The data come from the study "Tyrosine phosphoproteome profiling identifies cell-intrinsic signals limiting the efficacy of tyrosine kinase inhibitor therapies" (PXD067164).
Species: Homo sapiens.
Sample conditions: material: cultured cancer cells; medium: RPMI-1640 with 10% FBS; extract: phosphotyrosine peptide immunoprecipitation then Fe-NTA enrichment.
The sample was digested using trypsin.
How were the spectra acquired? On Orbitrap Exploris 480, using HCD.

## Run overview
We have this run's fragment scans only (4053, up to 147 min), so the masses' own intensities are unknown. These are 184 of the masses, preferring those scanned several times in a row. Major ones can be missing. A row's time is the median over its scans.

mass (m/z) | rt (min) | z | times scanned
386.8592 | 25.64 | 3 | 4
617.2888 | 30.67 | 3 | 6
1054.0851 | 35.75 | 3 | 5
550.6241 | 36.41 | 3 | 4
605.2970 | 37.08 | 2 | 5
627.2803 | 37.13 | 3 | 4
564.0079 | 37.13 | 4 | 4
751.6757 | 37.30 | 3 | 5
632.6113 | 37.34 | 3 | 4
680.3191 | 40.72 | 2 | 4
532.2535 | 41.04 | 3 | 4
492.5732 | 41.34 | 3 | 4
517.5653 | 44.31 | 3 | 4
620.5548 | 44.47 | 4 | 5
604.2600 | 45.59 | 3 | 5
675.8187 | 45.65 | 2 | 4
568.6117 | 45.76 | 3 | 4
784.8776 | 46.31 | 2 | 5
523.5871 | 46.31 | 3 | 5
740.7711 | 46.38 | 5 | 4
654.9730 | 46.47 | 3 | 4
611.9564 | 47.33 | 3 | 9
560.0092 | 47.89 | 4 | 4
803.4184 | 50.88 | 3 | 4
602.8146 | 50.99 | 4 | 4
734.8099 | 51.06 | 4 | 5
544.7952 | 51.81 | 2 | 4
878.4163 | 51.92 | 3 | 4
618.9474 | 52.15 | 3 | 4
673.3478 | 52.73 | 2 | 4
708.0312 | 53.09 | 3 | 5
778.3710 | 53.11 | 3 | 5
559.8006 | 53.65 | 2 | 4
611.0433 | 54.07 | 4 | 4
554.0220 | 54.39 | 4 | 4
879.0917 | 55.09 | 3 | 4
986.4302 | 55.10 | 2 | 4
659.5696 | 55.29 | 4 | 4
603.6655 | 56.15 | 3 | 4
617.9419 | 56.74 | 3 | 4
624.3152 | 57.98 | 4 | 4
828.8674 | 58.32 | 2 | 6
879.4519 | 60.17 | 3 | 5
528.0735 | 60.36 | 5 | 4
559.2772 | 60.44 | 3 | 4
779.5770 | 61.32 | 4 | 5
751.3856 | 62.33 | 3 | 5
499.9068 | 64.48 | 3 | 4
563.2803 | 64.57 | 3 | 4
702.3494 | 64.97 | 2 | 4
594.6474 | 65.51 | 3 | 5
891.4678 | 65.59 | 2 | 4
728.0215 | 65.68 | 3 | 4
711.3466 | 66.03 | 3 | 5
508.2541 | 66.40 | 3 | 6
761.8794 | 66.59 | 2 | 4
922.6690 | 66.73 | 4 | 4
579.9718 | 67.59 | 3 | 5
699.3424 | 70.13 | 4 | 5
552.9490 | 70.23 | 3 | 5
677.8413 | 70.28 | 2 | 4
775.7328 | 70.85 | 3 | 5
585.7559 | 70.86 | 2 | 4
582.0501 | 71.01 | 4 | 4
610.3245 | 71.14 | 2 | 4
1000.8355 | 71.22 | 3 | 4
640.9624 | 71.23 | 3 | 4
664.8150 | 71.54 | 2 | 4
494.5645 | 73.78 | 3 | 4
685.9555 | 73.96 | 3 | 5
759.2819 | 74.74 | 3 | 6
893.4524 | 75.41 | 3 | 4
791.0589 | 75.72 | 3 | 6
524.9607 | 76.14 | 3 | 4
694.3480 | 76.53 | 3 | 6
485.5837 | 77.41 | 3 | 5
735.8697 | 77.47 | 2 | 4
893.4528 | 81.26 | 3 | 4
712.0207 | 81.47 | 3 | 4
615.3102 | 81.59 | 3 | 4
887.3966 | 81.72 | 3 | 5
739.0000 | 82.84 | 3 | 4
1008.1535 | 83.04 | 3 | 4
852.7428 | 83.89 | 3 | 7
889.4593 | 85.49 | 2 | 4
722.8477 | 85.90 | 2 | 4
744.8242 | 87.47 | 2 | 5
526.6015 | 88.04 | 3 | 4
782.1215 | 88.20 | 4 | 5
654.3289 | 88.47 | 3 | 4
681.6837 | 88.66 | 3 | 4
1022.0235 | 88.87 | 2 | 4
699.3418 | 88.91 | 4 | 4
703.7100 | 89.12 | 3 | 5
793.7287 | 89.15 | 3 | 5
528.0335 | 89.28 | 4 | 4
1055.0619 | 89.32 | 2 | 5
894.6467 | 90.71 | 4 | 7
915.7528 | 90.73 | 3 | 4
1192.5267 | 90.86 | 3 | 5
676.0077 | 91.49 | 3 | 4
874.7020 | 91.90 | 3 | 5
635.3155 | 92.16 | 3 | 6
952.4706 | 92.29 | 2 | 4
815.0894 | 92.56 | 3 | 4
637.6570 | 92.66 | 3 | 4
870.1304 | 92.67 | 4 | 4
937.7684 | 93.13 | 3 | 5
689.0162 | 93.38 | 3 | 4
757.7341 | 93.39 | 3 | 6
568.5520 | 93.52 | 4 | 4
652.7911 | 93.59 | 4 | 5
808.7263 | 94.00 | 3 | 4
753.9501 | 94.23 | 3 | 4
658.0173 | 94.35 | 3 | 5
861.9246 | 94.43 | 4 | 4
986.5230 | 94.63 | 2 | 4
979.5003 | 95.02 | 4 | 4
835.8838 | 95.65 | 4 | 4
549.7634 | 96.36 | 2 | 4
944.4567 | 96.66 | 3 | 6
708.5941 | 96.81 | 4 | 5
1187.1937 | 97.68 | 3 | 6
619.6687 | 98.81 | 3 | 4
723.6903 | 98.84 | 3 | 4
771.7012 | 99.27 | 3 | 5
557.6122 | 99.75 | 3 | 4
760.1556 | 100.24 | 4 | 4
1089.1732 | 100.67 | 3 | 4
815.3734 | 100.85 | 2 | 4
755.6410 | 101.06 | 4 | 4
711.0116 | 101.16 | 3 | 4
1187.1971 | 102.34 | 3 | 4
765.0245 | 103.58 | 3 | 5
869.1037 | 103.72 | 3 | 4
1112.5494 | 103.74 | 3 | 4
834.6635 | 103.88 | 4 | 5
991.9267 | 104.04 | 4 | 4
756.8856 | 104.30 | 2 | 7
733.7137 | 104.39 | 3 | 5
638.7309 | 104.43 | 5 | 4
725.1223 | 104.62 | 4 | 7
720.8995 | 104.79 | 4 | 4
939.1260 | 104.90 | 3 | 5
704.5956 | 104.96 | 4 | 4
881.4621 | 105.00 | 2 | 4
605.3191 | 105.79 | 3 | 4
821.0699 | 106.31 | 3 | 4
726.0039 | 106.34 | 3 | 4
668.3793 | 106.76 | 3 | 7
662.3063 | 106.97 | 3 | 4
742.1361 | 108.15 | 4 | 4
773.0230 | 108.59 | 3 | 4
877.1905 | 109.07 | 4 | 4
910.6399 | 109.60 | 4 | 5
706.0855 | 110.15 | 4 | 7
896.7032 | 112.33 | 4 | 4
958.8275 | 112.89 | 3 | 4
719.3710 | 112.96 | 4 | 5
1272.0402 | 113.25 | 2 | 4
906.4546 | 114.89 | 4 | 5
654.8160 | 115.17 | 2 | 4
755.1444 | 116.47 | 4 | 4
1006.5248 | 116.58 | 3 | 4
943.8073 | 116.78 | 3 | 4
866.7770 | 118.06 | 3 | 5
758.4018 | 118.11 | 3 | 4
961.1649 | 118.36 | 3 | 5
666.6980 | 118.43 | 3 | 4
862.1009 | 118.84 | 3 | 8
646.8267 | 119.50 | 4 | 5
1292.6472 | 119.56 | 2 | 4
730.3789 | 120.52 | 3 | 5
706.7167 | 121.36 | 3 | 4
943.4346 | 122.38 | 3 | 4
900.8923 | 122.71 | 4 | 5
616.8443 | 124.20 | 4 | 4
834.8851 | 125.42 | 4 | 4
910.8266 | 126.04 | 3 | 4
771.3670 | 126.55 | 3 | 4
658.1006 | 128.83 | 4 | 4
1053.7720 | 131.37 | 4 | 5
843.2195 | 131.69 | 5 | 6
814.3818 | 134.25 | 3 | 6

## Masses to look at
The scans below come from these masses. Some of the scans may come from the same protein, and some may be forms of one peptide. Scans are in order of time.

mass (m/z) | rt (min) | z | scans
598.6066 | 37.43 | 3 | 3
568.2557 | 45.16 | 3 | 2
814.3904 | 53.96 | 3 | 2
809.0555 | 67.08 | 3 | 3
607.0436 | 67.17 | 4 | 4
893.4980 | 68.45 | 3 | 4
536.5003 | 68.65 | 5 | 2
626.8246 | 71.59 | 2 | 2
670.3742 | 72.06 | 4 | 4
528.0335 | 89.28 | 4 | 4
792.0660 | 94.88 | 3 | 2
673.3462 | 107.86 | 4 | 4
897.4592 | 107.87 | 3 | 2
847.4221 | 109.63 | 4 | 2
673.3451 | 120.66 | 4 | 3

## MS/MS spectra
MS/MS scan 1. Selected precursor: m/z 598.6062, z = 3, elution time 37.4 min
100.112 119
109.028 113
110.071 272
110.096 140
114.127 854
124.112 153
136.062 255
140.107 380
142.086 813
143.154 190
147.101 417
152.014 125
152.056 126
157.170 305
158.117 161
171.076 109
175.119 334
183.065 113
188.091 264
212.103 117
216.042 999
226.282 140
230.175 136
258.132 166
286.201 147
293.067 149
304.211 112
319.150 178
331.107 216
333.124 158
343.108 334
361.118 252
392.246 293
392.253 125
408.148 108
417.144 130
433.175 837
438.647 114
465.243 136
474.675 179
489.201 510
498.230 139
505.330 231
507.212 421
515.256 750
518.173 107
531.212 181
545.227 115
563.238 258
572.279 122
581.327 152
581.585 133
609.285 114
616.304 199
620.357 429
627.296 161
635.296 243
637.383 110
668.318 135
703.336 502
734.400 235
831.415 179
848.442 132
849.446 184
Hits:
1. (tmtpro)-SLDNNY(ph)STPNER (confidence 99%)
Peaks accounted for:
m/z 216.042: imm Y(ph)
m/z 515.256: y4+
m/z 703.336: y6+
m/z 620.357: b3+
m/z 175.119: y1+
m/z 392.246: b1+
m/z 734.400: b4+
m/z 505.330: b2+
m/z 616.304: y5+
m/z 831.415: b5-NH3+
m/z 258.132: y4++
m/z 498.230: y4-NH3+
m/z 848.442: b5+

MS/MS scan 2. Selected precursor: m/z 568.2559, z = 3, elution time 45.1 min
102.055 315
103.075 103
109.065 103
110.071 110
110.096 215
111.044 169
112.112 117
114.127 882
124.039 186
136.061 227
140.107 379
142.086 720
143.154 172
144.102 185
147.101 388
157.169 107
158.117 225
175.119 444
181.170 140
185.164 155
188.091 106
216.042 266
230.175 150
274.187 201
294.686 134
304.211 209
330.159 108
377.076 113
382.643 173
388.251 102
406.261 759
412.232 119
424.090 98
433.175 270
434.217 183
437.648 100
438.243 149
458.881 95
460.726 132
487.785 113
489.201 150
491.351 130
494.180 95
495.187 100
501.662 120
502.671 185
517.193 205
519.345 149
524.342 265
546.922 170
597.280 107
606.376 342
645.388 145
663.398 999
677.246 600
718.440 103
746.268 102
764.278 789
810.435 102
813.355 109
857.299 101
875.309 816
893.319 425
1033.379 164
Hits:
1. (tmtpro)-TLSGM(ox)ESY(ph)C(cam)VR (confidence 99%)
Peaks accounted for:
m/z 663.398: b4+
m/z 875.309: y6-H2O+
m/z 764.278: y5+
m/z 406.261: b1+
m/z 677.246: y4+
m/z 175.119: y1+
m/z 893.319: y6+
m/z 606.376: b3+
m/z 102.055: imm E
m/z 216.042: imm Y(ph)
m/z 274.187: y2+
m/z 434.217: y3+
m/z 382.643: y5++
m/z 546.922: p-CH4SO+++
m/z 1033.379: y8-CH4SO+
m/z 519.345: b2+
m/z 645.388: b4-H2O+
m/z 491.351: a2+
m/z 746.268: y5-H2O+
m/z 810.435: b5+

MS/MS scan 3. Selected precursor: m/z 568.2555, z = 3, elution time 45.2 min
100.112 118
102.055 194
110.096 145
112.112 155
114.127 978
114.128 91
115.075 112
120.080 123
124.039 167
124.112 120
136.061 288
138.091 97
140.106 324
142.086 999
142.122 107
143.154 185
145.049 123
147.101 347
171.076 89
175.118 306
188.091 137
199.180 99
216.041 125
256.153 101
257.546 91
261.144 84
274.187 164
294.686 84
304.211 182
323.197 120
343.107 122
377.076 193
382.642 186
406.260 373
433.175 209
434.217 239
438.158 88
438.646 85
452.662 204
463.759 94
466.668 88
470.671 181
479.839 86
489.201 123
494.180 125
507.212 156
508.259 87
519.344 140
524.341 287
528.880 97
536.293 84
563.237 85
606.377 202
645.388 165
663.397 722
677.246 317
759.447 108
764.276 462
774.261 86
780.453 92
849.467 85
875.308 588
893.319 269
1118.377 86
The same precursor as scan 2 and at about the same time. Shared peaks include that scan's b4+, y1+, y2+, y3+, y4+, y5+, y5++ and y6+.
Hits:
1. (tmtpro)-TLSGM(ox)ESY(ph)C(cam)VR (confidence 99%)
Peaks accounted for:
m/z 663.397: b4+
m/z 875.308: y6-H2O+
m/z 764.276: y5+
m/z 406.260: b1+
m/z 677.246: y4+
m/z 175.118: y1+
m/z 893.319: y6+
m/z 434.217: y3+
m/z 606.377: b3+
m/z 102.055: imm E
m/z 382.642: y5++
m/z 645.388: b4-H2O+
m/z 274.187: y2+
m/z 519.344: b2+
m/z 216.041: imm Y(ph)
m/z 438.158: y6-H2O++
m/z 438.646: y6-NH3++

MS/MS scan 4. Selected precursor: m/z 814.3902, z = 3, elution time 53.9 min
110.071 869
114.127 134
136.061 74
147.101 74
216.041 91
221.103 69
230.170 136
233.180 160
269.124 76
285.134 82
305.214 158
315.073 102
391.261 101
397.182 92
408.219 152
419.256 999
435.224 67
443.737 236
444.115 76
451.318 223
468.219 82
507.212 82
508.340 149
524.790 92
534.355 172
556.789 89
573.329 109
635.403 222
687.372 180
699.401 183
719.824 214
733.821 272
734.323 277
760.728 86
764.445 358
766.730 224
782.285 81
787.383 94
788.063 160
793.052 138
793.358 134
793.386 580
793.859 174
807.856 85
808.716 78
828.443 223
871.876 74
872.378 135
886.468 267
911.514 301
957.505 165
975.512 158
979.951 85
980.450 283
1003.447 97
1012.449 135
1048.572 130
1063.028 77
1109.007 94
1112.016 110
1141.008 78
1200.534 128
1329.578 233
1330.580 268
Hits:
1. (tmtpro)-NPGNQAAY(ph)EHFETM(ox)K(tmtpro) (confidence 99%)
Peaks accounted for:
m/z 419.256: b1+
m/z 110.071: imm H
m/z 764.445: y4-CH4SO+
m/z 911.514: y5-CH4SO+
m/z 734.323: b10++ M+1
m/z 733.821: b10++
m/z 1330.580: b9+ M+1
m/z 886.468: b6+
m/z 1329.578: b9+
m/z 828.443: y4+
m/z 451.318: y1+
m/z 635.403: y3-CH4SO+
m/z 699.401: y3+
m/z 687.372: b4+
m/z 534.355: y2-CH4SO+
m/z 957.505: b7+
m/z 975.512: y5+
m/z 305.214: tag ion
m/z 793.052: p-CH4SO+++
m/z 872.378: b12++ M+1
m/z 1048.572: y6-CH4SO+
m/z 1200.534: b8+
m/z 573.329: b3+
m/z 315.073: internal AY(ph)
m/z 391.261: a1+
m/z 524.790: y6-CH4SO++
m/z 397.182: internal PGNQ
m/z 216.041: imm Y(ph)
m/z 556.789: y6++
m/z 285.134: internal HF
m/z 468.219: internal PGNQA
m/z 808.716: p-NH3+++
m/z 444.115: internal AY(ph)E
m/z 269.124: internal PGN
m/z 871.876: b12++

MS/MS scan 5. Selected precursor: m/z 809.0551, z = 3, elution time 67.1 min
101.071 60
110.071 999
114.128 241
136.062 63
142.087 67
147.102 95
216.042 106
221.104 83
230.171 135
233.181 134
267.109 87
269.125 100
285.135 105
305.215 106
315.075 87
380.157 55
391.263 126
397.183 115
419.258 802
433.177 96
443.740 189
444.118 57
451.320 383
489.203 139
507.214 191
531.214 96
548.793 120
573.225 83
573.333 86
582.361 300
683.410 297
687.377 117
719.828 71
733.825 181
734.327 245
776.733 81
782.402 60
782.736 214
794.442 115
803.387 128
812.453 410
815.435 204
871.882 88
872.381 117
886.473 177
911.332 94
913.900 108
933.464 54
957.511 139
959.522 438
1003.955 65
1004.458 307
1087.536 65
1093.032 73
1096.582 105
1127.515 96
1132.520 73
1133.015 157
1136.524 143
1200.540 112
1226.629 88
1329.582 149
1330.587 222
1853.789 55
Compared with scan 4, this peptide measures about 16.01 Da lighter. The peaks in common include that scan's b4+, b6+, b7+, b8+, b9+, b10++, b12++ and y1+. Moved by the same mass, divided by the ion's charge: that scan's y3+ to 683.410, y4+ to 812.453, y5+ to 959.522, y6++ to 548.793.
Hits:
1. (tmtpro)-NPGNQAAY(ph)EHFETMK(tmtpro) (confidence 99%)
Peaks accounted for:
m/z 110.071: imm H
m/z 419.258: b1+
m/z 959.522: y5+
m/z 812.453: y4+
m/z 451.320: y1+
m/z 582.361: y2+
m/z 683.410: y3+
m/z 734.327: b10++ M+1
m/z 1330.587: b9+ M+1
m/z 815.435: b5+
m/z 733.825: b10++
m/z 886.473: b6+
m/z 1329.582: b9+
m/z 957.511: b7+
m/z 803.387: p-NH3+++
m/z 391.263: a1+
m/z 548.793: y6++
m/z 687.377: b4+
m/z 872.381: b12++ M+1
m/z 794.442: y4-H2O+
m/z 397.183: internal PGNQ
m/z 1200.540: b8+
m/z 216.042: imm Y(ph)
m/z 305.215: tag ion
m/z 1096.582: y6+
m/z 285.135: internal HF
m/z 269.125: internal PGN
m/z 871.882: b12++
m/z 267.109: internal EH
m/z 315.075: internal AY(ph)
m/z 573.333: b3+
m/z 1003.955: y14++
m/z 101.071: imm Q
m/z 444.118: internal AY(ph)E

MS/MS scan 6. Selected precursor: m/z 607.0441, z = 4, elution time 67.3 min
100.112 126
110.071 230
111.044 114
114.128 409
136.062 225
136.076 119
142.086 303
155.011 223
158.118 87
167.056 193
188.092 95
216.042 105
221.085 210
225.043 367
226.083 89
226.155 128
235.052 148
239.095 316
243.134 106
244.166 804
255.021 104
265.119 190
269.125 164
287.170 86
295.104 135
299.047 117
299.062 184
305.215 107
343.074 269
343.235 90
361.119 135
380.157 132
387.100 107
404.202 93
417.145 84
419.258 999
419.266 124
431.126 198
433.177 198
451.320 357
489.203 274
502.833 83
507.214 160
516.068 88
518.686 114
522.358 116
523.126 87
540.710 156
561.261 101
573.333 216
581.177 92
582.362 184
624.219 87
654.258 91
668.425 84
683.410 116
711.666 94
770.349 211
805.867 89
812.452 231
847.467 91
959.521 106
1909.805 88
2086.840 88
The same neutral mass as scan 5, at another charge and at about the same time. Recurring here: that scan's b1+, b3+, y1+, y2+, y3+, y4+ and y5+.
Hits:
1. (tmtpro)-NPGNQAAY(ph)EHFETMK(tmtpro) (confidence 99%)
Peaks accounted for:
m/z 419.258: b1+
m/z 451.320: y1+
m/z 812.452: y4+
m/z 110.071: imm H
m/z 573.333: b3+
m/z 770.349: y9++
m/z 582.362: y2+
m/z 269.125: internal PGN
m/z 136.076: imm Y
m/z 683.410: y3+
m/z 305.215: tag ion
m/z 959.521: y5+
m/z 216.042: imm Y(ph)
m/z 581.177: internal AY(ph)EH
m/z 805.867: y10++

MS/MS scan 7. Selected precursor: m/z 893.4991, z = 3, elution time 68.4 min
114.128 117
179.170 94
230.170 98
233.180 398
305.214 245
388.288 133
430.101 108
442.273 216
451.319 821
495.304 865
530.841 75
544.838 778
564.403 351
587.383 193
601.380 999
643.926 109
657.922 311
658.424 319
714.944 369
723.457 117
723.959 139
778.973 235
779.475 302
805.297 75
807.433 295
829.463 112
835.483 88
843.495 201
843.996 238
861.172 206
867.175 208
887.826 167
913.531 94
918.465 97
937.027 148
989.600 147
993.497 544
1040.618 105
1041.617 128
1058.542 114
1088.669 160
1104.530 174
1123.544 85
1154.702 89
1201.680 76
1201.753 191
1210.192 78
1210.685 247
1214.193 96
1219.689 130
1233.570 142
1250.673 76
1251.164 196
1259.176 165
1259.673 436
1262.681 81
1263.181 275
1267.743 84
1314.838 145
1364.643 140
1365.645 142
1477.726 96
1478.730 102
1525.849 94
Hits:
1. (tmtpro)-HK(tmtpro)DVIINQEGEY(ph)IK(tmtpro) (confidence 99%)
Peaks accounted for:
m/z 601.380: b5++
m/z 495.304: b3++
m/z 451.319: y1+
m/z 544.838: b4++
m/z 993.497: y5+
m/z 714.944: b7++
m/z 564.403: y2+
m/z 658.424: b6++ M+1
m/z 657.922: b6++
m/z 779.475: b8++ M+1
m/z 807.433: y3+
m/z 305.214: tag ion
m/z 843.996: b9++ M+1
m/z 778.973: b8++
m/z 442.273: b1+
m/z 843.495: b9++
m/z 1201.753: b5+
m/z 1104.530: y6-H2O+
m/z 887.826: p-NH3+++
m/z 1088.669: b4+
m/z 989.600: b3+
m/z 1314.838: b6+
m/z 1365.645: y8+ M+1
m/z 1233.570: y7-NH3+
m/z 1364.643: y8+
m/z 430.101: internal GEY(ph)
m/z 1478.730: y9+ M+1
m/z 918.465: y4-H2O+
m/z 1477.726: y9+

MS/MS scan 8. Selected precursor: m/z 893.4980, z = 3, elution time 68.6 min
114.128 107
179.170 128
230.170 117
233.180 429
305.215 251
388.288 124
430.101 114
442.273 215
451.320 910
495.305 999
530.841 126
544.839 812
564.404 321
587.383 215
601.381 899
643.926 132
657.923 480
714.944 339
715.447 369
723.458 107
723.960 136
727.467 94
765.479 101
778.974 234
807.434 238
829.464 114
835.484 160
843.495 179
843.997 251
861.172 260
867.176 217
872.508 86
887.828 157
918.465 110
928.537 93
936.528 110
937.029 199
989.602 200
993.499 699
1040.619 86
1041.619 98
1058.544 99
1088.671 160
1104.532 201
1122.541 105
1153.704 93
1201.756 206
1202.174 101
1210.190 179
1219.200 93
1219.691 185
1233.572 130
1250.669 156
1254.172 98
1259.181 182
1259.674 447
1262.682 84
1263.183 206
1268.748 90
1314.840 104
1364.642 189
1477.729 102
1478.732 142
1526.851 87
The same precursor as scan 7 and at about the same time. Shared peaks include that scan's b8++, b9++, y1+, y2+, y3+, y5+, y8+ and y9+.
Hits:
1. (tmtpro)-HK(tmtpro)DVIINQEGEY(ph)IK(tmtpro) (confidence 99%)
Peaks accounted for:
m/z 495.305: b3++
m/z 451.320: y1+
m/z 601.381: b5++
m/z 544.839: b4++
m/z 993.499: y5+
m/z 657.923: b6++
m/z 715.447: b7++ M+1
m/z 714.944: b7++
m/z 564.404: y2+
m/z 305.215: tag ion
m/z 843.997: b9++ M+1
m/z 807.434: y3+
m/z 778.974: b8++
m/z 442.273: b1+
m/z 1201.756: b5+
m/z 1104.532: y6-H2O+
m/z 989.602: b3+
m/z 937.029: b11++ M+1
m/z 1364.642: y8+
m/z 843.495: b9++
m/z 1088.671: b4+
m/z 887.828: p-NH3+++
m/z 1478.732: y9+ M+1
m/z 1233.572: y7-NH3+
m/z 430.101: internal GEY(ph)
m/z 918.465: y4-H2O+
m/z 936.528: b11++
m/z 1122.541: y6+
m/z 1314.840: b6+
m/z 1477.729: y9+

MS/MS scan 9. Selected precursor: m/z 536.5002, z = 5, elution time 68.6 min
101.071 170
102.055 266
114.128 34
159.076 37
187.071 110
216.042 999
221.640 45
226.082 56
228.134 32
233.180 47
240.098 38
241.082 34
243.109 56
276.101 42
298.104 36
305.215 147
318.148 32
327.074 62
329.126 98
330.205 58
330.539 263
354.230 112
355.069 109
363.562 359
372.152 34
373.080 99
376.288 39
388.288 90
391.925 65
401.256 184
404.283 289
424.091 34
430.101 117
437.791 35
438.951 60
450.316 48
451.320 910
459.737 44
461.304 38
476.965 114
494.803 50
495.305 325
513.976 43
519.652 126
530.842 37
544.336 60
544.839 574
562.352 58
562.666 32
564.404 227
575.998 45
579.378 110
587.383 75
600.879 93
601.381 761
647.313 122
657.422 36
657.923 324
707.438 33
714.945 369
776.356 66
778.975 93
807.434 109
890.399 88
Same neutral mass as scan 8, in a different charge state and at about the same time. Recurring here: scan 8's b4++, b5++, b6++, b7++, b8++, y1+, y2+ and y3+.
Hits:
1. (tmtpro)-HK(tmtpro)DVIINQEGEY(ph)IK(tmtpro) (confidence 99%)
Peaks accounted for:
m/z 216.042: imm Y(ph)
m/z 451.320: y1+
m/z 601.381: b5++
m/z 544.839: b4++
m/z 714.945: b7++
m/z 363.562: b4+++
m/z 495.305: b3++
m/z 657.923: b6++
m/z 102.055: imm E
m/z 330.539: b3+++
m/z 564.404: y2+
m/z 401.256: b5+++
m/z 101.071: imm Q
m/z 305.215: tag ion
m/z 519.652: b8+++
m/z 430.101: internal GEY(ph)
m/z 476.965: b7+++
m/z 187.071: internal EG
m/z 807.434: y3+
m/z 355.069: internal EY(ph)-H2O
m/z 373.080: internal EY(ph)
m/z 778.975: b8++
m/z 438.951: b6+++
m/z 243.109: internal NQ
m/z 221.640: b1++
m/z 459.737: y4-H2O++
m/z 159.076: internal EG-CO
m/z 437.791: b2++
m/z 372.152: internal NQE
m/z 562.666: b9+++
m/z 228.134: internal IN

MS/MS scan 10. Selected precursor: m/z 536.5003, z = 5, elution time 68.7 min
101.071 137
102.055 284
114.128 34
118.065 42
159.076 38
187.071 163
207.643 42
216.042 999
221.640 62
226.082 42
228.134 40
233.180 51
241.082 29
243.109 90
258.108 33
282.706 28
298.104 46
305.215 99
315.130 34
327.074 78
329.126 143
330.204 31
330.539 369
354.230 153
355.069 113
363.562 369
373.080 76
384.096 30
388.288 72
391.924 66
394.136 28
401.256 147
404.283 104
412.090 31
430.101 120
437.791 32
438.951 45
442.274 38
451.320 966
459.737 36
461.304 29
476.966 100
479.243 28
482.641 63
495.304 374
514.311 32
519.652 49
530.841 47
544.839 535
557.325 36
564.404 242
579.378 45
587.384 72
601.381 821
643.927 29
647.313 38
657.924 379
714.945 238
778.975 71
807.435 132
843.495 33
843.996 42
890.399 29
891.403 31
Same precursor as scan 9 and at about the same time. Recurring here: scan 9's b6+++, b7++, b7+++, b8++, b8+++, y1+, y2+ and y3+.
Hits:
1. (tmtpro)-HK(tmtpro)DVIINQEGEY(ph)IK(tmtpro) (confidence 99%)
Peaks accounted for:
m/z 216.042: imm Y(ph)
m/z 451.320: y1+
m/z 601.381: b5++
m/z 544.839: b4++
m/z 657.924: b6++
m/z 495.304: b3++
m/z 330.539: b3+++
m/z 363.562: b4+++
m/z 102.055: imm E
m/z 564.404: y2+
m/z 714.945: b7++
m/z 187.071: internal EG
m/z 401.256: b5+++
m/z 101.071: imm Q
m/z 807.435: y3+
m/z 430.101: internal GEY(ph)
m/z 355.069: internal EY(ph)-H2O
m/z 476.966: b7+++
m/z 305.215: tag ion
m/z 243.109: internal NQ
m/z 373.080: internal EY(ph)
m/z 778.975: b8++
m/z 221.640: b1++
m/z 519.652: b8+++
m/z 438.951: b6+++
m/z 843.996: b9++ M+1
m/z 228.134: internal IN
m/z 159.076: internal EG-CO
m/z 442.274: b1+
m/z 459.737: y4-H2O++
m/z 315.130: internal QEG
m/z 843.495: b9++
m/z 258.108: internal QE
m/z 437.791: b2++
m/z 412.090: internal GEY(ph)-H2O
m/z 282.706: y2++

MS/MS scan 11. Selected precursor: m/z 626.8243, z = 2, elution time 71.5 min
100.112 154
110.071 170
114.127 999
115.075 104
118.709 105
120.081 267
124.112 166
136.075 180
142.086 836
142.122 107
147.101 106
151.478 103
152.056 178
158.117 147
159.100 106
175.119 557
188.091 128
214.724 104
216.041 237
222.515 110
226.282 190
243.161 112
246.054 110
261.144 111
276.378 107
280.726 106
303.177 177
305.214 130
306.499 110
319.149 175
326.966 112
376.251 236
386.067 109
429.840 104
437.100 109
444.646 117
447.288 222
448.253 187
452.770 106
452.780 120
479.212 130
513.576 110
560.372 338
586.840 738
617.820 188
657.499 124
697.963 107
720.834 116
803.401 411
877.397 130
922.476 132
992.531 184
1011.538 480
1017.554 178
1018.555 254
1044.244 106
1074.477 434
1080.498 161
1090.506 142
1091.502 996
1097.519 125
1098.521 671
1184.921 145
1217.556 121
Hits:
1. (tmtpro)-AALY(ph)FQR (confidence 99%)
Peaks accounted for:
m/z 175.119: y1+
m/z 803.401: b4+
m/z 560.372: b3+
m/z 120.081: imm F
m/z 216.041: imm Y(ph)
m/z 376.251: b1+
m/z 447.288: b2+
m/z 617.820: p-H2O++
m/z 136.075: imm Y
m/z 303.177: y2+
m/z 305.214: tag ion
m/z 877.397: y6+

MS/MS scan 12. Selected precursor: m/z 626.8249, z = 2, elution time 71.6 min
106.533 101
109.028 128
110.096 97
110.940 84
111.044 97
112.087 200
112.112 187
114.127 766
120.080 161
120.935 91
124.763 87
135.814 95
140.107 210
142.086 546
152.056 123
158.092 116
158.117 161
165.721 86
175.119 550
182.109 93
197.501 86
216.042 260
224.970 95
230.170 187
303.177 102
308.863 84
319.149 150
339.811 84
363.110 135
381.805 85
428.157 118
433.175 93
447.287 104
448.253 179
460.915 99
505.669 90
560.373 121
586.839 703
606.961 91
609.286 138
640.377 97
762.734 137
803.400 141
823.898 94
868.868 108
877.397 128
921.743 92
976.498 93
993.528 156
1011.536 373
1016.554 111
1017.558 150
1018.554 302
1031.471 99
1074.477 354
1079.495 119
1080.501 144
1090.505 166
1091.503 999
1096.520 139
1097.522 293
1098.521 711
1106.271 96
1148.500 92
Same precursor as scan 11 and at about the same time. Recurring here: scan 11's b2+, b3+, b4+, y1+, y2+ and y6+.
Hits:
1. (tmtpro)-AALY(ph)FQR (confidence 90%)
Peaks accounted for:
m/z 175.119: y1+
m/z 216.042: imm Y(ph)
m/z 112.087: imm R-NH3
m/z 120.080: imm F
m/z 803.400: b4+
m/z 877.397: y6+
m/z 560.373: b3+
m/z 158.092: y1-NH3+
m/z 447.287: b2+
m/z 303.177: y2+

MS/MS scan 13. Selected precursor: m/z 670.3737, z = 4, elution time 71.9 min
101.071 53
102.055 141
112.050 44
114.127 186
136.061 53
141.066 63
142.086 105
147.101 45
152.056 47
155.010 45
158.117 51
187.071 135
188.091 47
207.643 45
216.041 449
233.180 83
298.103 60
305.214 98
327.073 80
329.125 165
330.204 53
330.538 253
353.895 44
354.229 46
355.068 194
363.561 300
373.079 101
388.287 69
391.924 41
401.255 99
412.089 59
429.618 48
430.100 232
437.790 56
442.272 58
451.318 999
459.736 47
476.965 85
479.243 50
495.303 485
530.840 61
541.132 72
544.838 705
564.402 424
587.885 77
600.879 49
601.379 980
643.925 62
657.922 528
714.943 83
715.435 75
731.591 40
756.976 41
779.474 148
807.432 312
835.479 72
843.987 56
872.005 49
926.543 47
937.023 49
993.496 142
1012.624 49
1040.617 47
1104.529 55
The same neutral mass as scan 10, at another charge, but 3 min later. The peaks in common include that scan's b5++, b5+++, b6++, b7++, b7+++, y1+, y2+ and y3+.
Hits:
1. (tmtpro)-HK(tmtpro)DVIINQEGEY(ph)IK(tmtpro) (confidence 99%)
Peaks accounted for:
m/z 451.318: y1+
m/z 601.379: b5++
m/z 544.838: b4++
m/z 657.922: b6++
m/z 495.303: b3++
m/z 216.041: imm Y(ph)
m/z 564.402: y2+
m/z 807.432: y3+
m/z 363.561: b4+++
m/z 330.538: b3+++
m/z 430.100: internal GEY(ph)
m/z 355.068: internal EY(ph)-H2O
m/z 993.496: y5+
m/z 102.055: imm E
m/z 187.071: internal EG
m/z 373.079: internal EY(ph)
m/z 401.255: b5+++
m/z 305.214: tag ion
m/z 476.965: b7+++
m/z 714.943: b7++
m/z 412.089: internal GEY(ph)-H2O
m/z 442.272: b1+
m/z 437.790: b2++
m/z 1104.529: y6-H2O+
m/z 101.071: imm Q
m/z 872.005: b10++
m/z 459.736: y4-H2O++

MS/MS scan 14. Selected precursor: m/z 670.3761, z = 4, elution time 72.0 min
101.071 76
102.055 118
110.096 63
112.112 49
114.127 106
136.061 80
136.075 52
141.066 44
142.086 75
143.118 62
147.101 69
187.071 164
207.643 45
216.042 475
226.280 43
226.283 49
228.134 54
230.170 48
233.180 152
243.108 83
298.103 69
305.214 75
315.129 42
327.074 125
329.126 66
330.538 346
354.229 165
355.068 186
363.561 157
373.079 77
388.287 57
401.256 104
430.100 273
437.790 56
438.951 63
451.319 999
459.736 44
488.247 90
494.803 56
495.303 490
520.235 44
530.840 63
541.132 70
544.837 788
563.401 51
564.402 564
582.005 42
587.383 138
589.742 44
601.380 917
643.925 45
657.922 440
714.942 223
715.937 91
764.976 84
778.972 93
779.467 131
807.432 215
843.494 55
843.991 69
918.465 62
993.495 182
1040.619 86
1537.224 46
The same neutral mass as scan 7, at another charge, but 4 min later. Shared peaks include scan 7's b6++, b7++, b8++, b9++, y1+, y2+, y3+ and y5+.
Hits:
1. (tmtpro)-HK(tmtpro)DVIINQEGEY(ph)IK(tmtpro) (confidence 99%)
Peaks accounted for:
m/z 451.319: y1+
m/z 601.380: b5++
m/z 544.837: b4++
m/z 564.402: y2+
m/z 495.303: b3++
m/z 216.042: imm Y(ph)
m/z 657.922: b6++
m/z 330.538: b3+++
m/z 430.100: internal GEY(ph)
m/z 714.942: b7++
m/z 807.432: y3+
m/z 355.068: internal EY(ph)-H2O
m/z 993.495: y5+
m/z 187.071: internal EG
m/z 363.561: b4+++
m/z 779.467: b8++ M+1
m/z 102.055: imm E
m/z 401.256: b5+++
m/z 778.972: b8++
m/z 488.247: y5-H2O++
m/z 243.108: internal NQ
m/z 373.079: internal EY(ph)
m/z 101.071: imm Q
m/z 305.214: tag ion
m/z 843.991: b9++ M+1
m/z 438.951: b6+++
m/z 918.465: y4-H2O+
m/z 437.790: b2++
m/z 843.494: b9++
m/z 228.134: internal IN
m/z 136.075: imm Y
m/z 459.736: y4-H2O++
m/z 315.129: internal QEG

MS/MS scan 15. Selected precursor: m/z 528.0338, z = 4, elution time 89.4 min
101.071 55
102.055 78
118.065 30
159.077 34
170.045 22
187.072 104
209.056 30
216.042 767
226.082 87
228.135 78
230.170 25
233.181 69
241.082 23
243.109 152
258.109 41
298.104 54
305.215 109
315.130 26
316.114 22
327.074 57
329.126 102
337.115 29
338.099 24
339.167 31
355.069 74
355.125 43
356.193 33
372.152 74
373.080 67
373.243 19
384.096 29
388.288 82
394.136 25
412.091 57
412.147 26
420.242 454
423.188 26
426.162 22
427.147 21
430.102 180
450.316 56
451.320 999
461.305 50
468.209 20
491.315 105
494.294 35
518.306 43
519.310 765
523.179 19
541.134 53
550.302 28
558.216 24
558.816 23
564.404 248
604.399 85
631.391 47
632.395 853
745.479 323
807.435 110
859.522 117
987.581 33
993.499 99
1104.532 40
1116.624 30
Against scan 9, this peptide measures about 569.36 Da lighter. The peaks in common include scan 9's y1+, y2+ and y3+.
Hits:
1. (tmtpro)-DVIINQEGEY(ph)IK(tmtpro) (confidence 99%)
Peaks accounted for:
m/z 451.320: y1+
m/z 632.395: b3+
m/z 216.042: imm Y(ph)
m/z 519.310: b2+
m/z 420.242: b1+
m/z 745.479: b4+
m/z 564.404: y2+
m/z 430.102: internal GEY(ph)
m/z 243.109: internal NQ
m/z 859.522: b5+
m/z 807.435: y3+
m/z 305.215: tag ion
m/z 491.315: a2+
m/z 187.072: internal EG
m/z 993.499: y5+
m/z 604.399: a3+
m/z 102.055: imm E
m/z 228.135: internal IN
m/z 355.069: internal EY(ph)-H2O
m/z 372.152: internal NQE
m/z 373.080: internal EY(ph)
m/z 412.091: internal GEY(ph)-H2O
m/z 101.071: imm Q
m/z 298.104: internal EGE-H2O
m/z 258.109: internal QE
m/z 1104.532: y6-H2O+
m/z 159.077: internal EG-CO
m/z 356.193: internal INQ
m/z 987.581: b6+
m/z 1116.624: b7+
m/z 315.130: internal QEG
m/z 316.114: internal EGE

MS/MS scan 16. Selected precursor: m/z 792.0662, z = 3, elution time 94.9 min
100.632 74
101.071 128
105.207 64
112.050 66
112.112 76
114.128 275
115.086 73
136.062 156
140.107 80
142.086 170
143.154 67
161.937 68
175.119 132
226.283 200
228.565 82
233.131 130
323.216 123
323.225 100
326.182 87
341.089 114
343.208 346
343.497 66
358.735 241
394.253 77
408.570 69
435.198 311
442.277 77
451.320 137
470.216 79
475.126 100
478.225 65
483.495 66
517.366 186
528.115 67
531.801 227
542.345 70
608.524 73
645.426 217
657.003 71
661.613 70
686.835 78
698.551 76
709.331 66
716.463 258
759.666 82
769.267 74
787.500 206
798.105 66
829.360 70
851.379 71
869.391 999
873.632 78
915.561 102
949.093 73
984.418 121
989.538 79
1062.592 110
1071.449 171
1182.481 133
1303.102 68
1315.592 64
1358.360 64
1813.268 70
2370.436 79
Hits:
1. (tmtpro)-LVQAAQM(ox)LQSDPY(ph)SVPAR (confidence 99%)
Peaks accounted for:
m/z 869.391: y7+
m/z 343.208: y3+
m/z 435.198: y7++
m/z 716.463: b4+
m/z 645.426: b3+
m/z 787.500: b5+
m/z 517.366: b2+
m/z 1071.449: y9+
m/z 1182.481: y10-NH3+
m/z 175.119: y1+
m/z 101.071: imm Q
m/z 984.418: y8+
m/z 341.089: internal PY(ph)
m/z 1062.592: b7+
m/z 915.561: b6+
m/z 326.182: y3-NH3+
m/z 442.277: y4+
m/z 851.379: y7-H2O+

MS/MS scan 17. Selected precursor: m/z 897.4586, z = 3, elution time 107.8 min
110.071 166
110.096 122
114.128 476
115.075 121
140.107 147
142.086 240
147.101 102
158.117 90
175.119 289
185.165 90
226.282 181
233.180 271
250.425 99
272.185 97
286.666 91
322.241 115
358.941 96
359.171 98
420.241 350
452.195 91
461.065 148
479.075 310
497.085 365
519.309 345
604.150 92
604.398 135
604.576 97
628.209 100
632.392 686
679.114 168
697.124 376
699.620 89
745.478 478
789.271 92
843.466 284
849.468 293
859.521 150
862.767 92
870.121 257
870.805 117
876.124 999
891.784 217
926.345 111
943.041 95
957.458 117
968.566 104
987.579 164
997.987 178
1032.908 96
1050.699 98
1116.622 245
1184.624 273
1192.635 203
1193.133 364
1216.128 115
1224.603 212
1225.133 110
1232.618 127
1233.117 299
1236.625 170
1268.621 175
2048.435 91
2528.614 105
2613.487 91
Compared with scan 15, this peptide measures about 581.25 Da heavier. The peaks in common include that scan's b1+, b2+, b3+, b4+, b5+, b6+ and b7+.
Hits:
1. (tmtpro)-DVIINQEGEY(ph)IK(tmtpro)MFM(ox)R (confidence 85%)
2. (tmtpro)-DVIINQEGEY(ph)IK(tmtpro)M(ox)FMR (confidence 15%)
The fragments leave the site open.
Fragments explained for the first candidate:
m/z 876.124: p-CH4SO+++
m/z 632.392: b3+
m/z 745.478: b4+
m/z 420.241: b1+
m/z 519.309: b2+
m/z 175.119: y1+
m/z 1116.622: b7+
m/z 891.784: p-NH3+++
m/z 987.579: b6+
m/z 859.521: b5+
m/z 604.398: a3+
m/z 968.566: y5-CH4SO+
m/z 452.195: y3-NH3+

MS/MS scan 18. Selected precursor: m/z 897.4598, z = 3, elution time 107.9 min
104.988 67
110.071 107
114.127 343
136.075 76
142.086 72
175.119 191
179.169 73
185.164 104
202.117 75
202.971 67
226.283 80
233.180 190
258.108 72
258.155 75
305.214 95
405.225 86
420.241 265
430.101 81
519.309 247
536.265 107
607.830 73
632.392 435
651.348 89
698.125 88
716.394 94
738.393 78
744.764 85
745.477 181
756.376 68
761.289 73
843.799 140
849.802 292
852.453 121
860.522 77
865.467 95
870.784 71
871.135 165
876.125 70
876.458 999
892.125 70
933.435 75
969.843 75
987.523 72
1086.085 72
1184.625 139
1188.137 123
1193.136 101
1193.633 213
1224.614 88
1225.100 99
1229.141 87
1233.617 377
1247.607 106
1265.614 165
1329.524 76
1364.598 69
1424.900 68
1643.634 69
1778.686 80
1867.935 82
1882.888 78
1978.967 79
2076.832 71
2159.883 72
Hits:
1. (tmtpro)-DVIINQEGEY(ph)IK(tmtpro)MFM(ox)R (confidence 45%)
2. (tmtpro)-DVIINQEGEY(ph)IK(tmtpro)M(ox)FMR (confidence 45%)
The fragments leave the site open.
Fragments explained for the first candidate:
m/z 632.392: b3+
m/z 420.241: b1+
m/z 519.309: b2+
m/z 175.119: y1+
m/z 745.477: b4+
m/z 536.265: y4-CH4SO+
m/z 305.214: tag ion
m/z 405.225: y3-CH4SO+
m/z 136.075: imm Y
m/z 258.155: y2-CH4SO+
m/z 876.125: p-CH4SO+++

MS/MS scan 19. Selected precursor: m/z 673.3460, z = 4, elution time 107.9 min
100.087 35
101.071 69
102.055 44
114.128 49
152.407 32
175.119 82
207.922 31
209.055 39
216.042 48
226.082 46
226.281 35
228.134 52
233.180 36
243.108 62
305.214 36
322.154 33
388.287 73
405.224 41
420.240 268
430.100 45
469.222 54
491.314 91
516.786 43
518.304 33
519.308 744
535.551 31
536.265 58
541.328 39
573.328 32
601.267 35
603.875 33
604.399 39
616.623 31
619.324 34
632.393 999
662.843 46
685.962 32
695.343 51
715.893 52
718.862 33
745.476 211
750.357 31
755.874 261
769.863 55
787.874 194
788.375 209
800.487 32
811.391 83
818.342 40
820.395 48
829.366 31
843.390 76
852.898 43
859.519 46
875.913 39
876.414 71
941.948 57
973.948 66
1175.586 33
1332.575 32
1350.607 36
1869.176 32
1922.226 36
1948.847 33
Same neutral mass as scan 17, at another charge and at about the same time. Recurring here: scan 17's b1+, b2+, b3+, b4+, b5+ and y1+.
Hits:
1. (tmtpro)-DVIINQEGEY(ph)IK(tmtpro)MFM(ox)R (confidence 98%)
Peaks accounted for:
m/z 632.393: b3+
m/z 519.308: b2+
m/z 420.240: b1+
m/z 755.874: y9-CH4SO++
m/z 745.476: b4+
m/z 788.375: y9++ M+1
m/z 787.874: y9++
m/z 491.314: a2+
m/z 175.119: y1+
m/z 843.390: y10-H2O++
m/z 101.071: imm Q
m/z 243.108: internal NQ
m/z 536.265: y4-CH4SO+
m/z 469.222: y3+
m/z 228.134: internal IN
m/z 216.042: imm Y(ph)
m/z 859.519: b5+
m/z 430.100: internal GEY(ph)
m/z 102.055: imm E
m/z 516.786: y5++
m/z 405.224: y3-CH4SO+
m/z 541.328: y6-CH4SO++
m/z 604.399: a3+
m/z 305.214: tag ion
m/z 322.154: y2+
m/z 573.328: y6++
m/z 750.357: y8-H2O++

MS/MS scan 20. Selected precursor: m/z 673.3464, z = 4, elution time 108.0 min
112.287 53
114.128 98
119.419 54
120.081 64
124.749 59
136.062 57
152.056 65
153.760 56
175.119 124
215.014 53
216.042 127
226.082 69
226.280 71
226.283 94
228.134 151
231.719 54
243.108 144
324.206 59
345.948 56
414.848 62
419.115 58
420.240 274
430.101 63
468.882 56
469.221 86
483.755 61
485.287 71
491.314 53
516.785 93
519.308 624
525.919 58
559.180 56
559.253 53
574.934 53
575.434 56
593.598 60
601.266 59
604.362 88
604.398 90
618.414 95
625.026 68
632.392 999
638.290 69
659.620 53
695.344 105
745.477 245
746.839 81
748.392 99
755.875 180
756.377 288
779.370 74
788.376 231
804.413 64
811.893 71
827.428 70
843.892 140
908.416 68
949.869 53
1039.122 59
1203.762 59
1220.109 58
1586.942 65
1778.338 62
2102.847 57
The same precursor as scan 19 and at about the same time. Shared peaks include that scan's b1+, b2+, b3+, b4+, y1+, y3+ and y5++.
Hits:
1. (tmtpro)-DVIINQEGEY(ph)IK(tmtpro)MFM(ox)R (confidence 85%)
2. (tmtpro)-DVIINQEGEY(ph)IK(tmtpro)M(ox)FMR (confidence 5%)
The fragments leave the site open.
Fragments explained for the first candidate:
m/z 632.392: b3+
m/z 519.308: b2+
m/z 420.240: b1+
m/z 745.477: b4+
m/z 228.134: internal IN
m/z 243.108: internal NQ
m/z 216.042: imm Y(ph)
m/z 175.119: y1+
m/z 516.785: y5++
m/z 604.398: a3+
m/z 469.221: y3+
m/z 120.081: imm F
m/z 430.101: internal GEY(ph)
m/z 491.314: a2+

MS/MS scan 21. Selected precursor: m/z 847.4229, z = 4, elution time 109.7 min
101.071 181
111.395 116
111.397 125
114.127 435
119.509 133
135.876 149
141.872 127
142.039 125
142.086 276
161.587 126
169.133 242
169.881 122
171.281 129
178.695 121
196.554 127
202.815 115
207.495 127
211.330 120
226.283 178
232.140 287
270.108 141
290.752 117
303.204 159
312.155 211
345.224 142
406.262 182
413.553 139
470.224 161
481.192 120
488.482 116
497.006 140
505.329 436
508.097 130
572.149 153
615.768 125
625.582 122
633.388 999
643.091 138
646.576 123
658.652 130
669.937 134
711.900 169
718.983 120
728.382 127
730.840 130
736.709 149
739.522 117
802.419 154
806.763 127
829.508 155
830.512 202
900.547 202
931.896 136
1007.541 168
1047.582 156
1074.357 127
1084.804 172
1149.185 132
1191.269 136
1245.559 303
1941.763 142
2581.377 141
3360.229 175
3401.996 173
Hits:
1. (tmtpro)-TVQPVAM(ox)GPDGLPVDASSVSNNY(ph)IQTLGR (confidence 90%)
Peaks accounted for:
m/z 633.388: b3+
m/z 505.329: b2+
m/z 1245.559: y10+
m/z 232.140: y2+
m/z 312.155: internal PVD
m/z 900.547: b6+
m/z 406.262: b1+
m/z 101.071: imm Q
m/z 470.224: internal PVDAS
m/z 1047.582: b7+
m/z 829.508: b5+
m/z 345.224: y3+
m/z 270.108: internal GPD

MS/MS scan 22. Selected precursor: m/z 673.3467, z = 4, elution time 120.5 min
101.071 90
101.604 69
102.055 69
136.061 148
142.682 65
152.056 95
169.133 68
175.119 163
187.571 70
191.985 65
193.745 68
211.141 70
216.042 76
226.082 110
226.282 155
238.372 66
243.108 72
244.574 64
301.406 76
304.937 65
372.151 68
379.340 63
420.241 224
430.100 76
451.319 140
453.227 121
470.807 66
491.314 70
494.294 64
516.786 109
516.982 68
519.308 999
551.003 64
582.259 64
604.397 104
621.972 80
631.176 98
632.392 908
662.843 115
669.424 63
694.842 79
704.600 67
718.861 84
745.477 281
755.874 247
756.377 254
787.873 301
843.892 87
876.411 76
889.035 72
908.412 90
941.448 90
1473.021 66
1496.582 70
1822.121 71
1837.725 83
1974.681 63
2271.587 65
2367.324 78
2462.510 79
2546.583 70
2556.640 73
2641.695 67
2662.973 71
Same precursor as scan 20, but 13 min later. A modification may sit on another residue here, which would move the fragments between the two sites. The peaks in common include that scan's b1+, b2+, b3+, b4+, y1+ and y5++.
Hits:
1. (tmtpro)-DVIINQEGEY(ph)IK(tmtpro)M(ox)FMR (confidence 95%)
Peaks accounted for:
m/z 519.308: b2+
m/z 632.392: b3+
m/z 787.873: y9++
m/z 745.477: b4+
m/z 756.377: y9-CH4SO++ M+1
m/z 755.874: y9-CH4SO++
m/z 420.241: b1+
m/z 175.119: y1+
m/z 453.227: y3+
m/z 662.843: y7-CH4SO++
m/z 516.786: y5++
m/z 604.397: a3+
m/z 101.071: imm Q
m/z 694.842: y7++
m/z 216.042: imm Y(ph)
m/z 430.100: internal GEY(ph)
m/z 243.108: internal NQ
m/z 491.314: a2+
m/z 102.055: imm E
m/z 372.151: internal NQE

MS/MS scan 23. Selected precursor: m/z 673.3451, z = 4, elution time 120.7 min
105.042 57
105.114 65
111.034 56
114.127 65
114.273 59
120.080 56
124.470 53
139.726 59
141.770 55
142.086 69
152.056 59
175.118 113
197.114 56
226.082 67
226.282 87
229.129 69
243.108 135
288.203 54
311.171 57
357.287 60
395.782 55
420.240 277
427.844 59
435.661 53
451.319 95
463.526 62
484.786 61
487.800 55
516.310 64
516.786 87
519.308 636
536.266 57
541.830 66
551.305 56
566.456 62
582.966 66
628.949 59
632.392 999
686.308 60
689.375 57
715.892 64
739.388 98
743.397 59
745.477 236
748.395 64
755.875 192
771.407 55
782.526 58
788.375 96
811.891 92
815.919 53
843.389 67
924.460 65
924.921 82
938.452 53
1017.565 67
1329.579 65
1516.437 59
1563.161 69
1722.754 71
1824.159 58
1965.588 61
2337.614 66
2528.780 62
Same neutral mass as scan 17, in a different charge state, but 13 min later. Recurring here: scan 17's b1+, b2+, b3+, b4+ and y1+.
Hits:
1. (tmtpro)-DVIINQEGEY(ph)IK(tmtpro)MFM(ox)R (confidence 55%)
2. (tmtpro)-DVIINQEGEY(ph)IK(tmtpro)M(ox)FMR (confidence 35%)
The fragments leave the site open.
Fragments explained for the first candidate:
m/z 632.392: b3+
m/z 519.308: b2+
m/z 420.240: b1+
m/z 745.477: b4+
m/z 175.118: y1+
m/z 516.786: y5++
m/z 843.389: y10-H2O++
m/z 484.786: y5-CH4SO++
m/z 536.266: y4-CH4SO+
m/z 120.080: imm F

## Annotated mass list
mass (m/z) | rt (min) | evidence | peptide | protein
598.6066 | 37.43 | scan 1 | (tmtpro)-SLDNNY(ph)STPNER | CTNND1
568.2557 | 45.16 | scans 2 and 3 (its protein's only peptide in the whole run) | (tmtpro)-TLSGM(ox)ESY(ph)C(cam)VR | CCT4 (rests on one peptide)
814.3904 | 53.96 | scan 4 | (tmtpro)-NPGNQAAY(ph)EHFETM(ox)K(tmtpro) | VCL
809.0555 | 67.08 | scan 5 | (tmtpro)-NPGNQAAY(ph)EHFETMK(tmtpro) | VCL
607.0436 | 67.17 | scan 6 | (tmtpro)-NPGNQAAY(ph)EHFETMK(tmtpro) | VCL
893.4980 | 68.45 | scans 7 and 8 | (tmtpro)-HK(tmtpro)DVIINQEGEY(ph)IK(tmtpro) | EML4
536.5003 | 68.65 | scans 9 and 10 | (tmtpro)-HK(tmtpro)DVIINQEGEY(ph)IK(tmtpro) | EML4
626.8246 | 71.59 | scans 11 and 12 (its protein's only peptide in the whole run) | (tmtpro)-AALY(ph)FQR | CDC23 (rests on one peptide)
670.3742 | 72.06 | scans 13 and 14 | (tmtpro)-HK(tmtpro)DVIINQEGEY(ph)IK(tmtpro) | EML4
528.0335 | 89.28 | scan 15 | (tmtpro)-DVIINQEGEY(ph)IK(tmtpro) | EML4
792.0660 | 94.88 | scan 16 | (tmtpro)-LVQAAQM(ox)LQSDPY(ph)SVPAR | VCL
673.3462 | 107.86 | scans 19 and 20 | (tmtpro)-DVIINQEGEY(ph)IK(tmtpro)MFM(ox)R | EML4
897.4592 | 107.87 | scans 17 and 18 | (tmtpro)-DVIINQEGEY(ph)IK(tmtpro)MFM(ox)R (site uncertain) | EML4
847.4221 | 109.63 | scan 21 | (tmtpro)-TVQPVAM(ox)GPDGLPVDASSVSNNY(ph)IQTLGR | CTNND1
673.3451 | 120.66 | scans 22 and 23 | (tmtpro)-DVIINQEGEY(ph)IK(tmtpro)M(ox)FMR | EML4

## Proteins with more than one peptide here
- Scans 1 and 21: 2 peptides of Catenin delta-1 (CTNND1, O60716). These scans cover residues 152-180 and 899-910 of its 968 residues.
- Scans 4, 5, 6 and 16: 2 peptides of Vinculin (VCL, P18206). These scans cover residues 88-105 and 685-699 of its 1134 residues.
- Scans 7, 8, 9, 10, 13, 14, 15, 17, 18, 19, 20, 22 and 23: 3 peptides of Echinoderm microtubule-associated protein-like 4 (EML4, Q9HC35). These scans cover residues 215-232 of its 981 residues.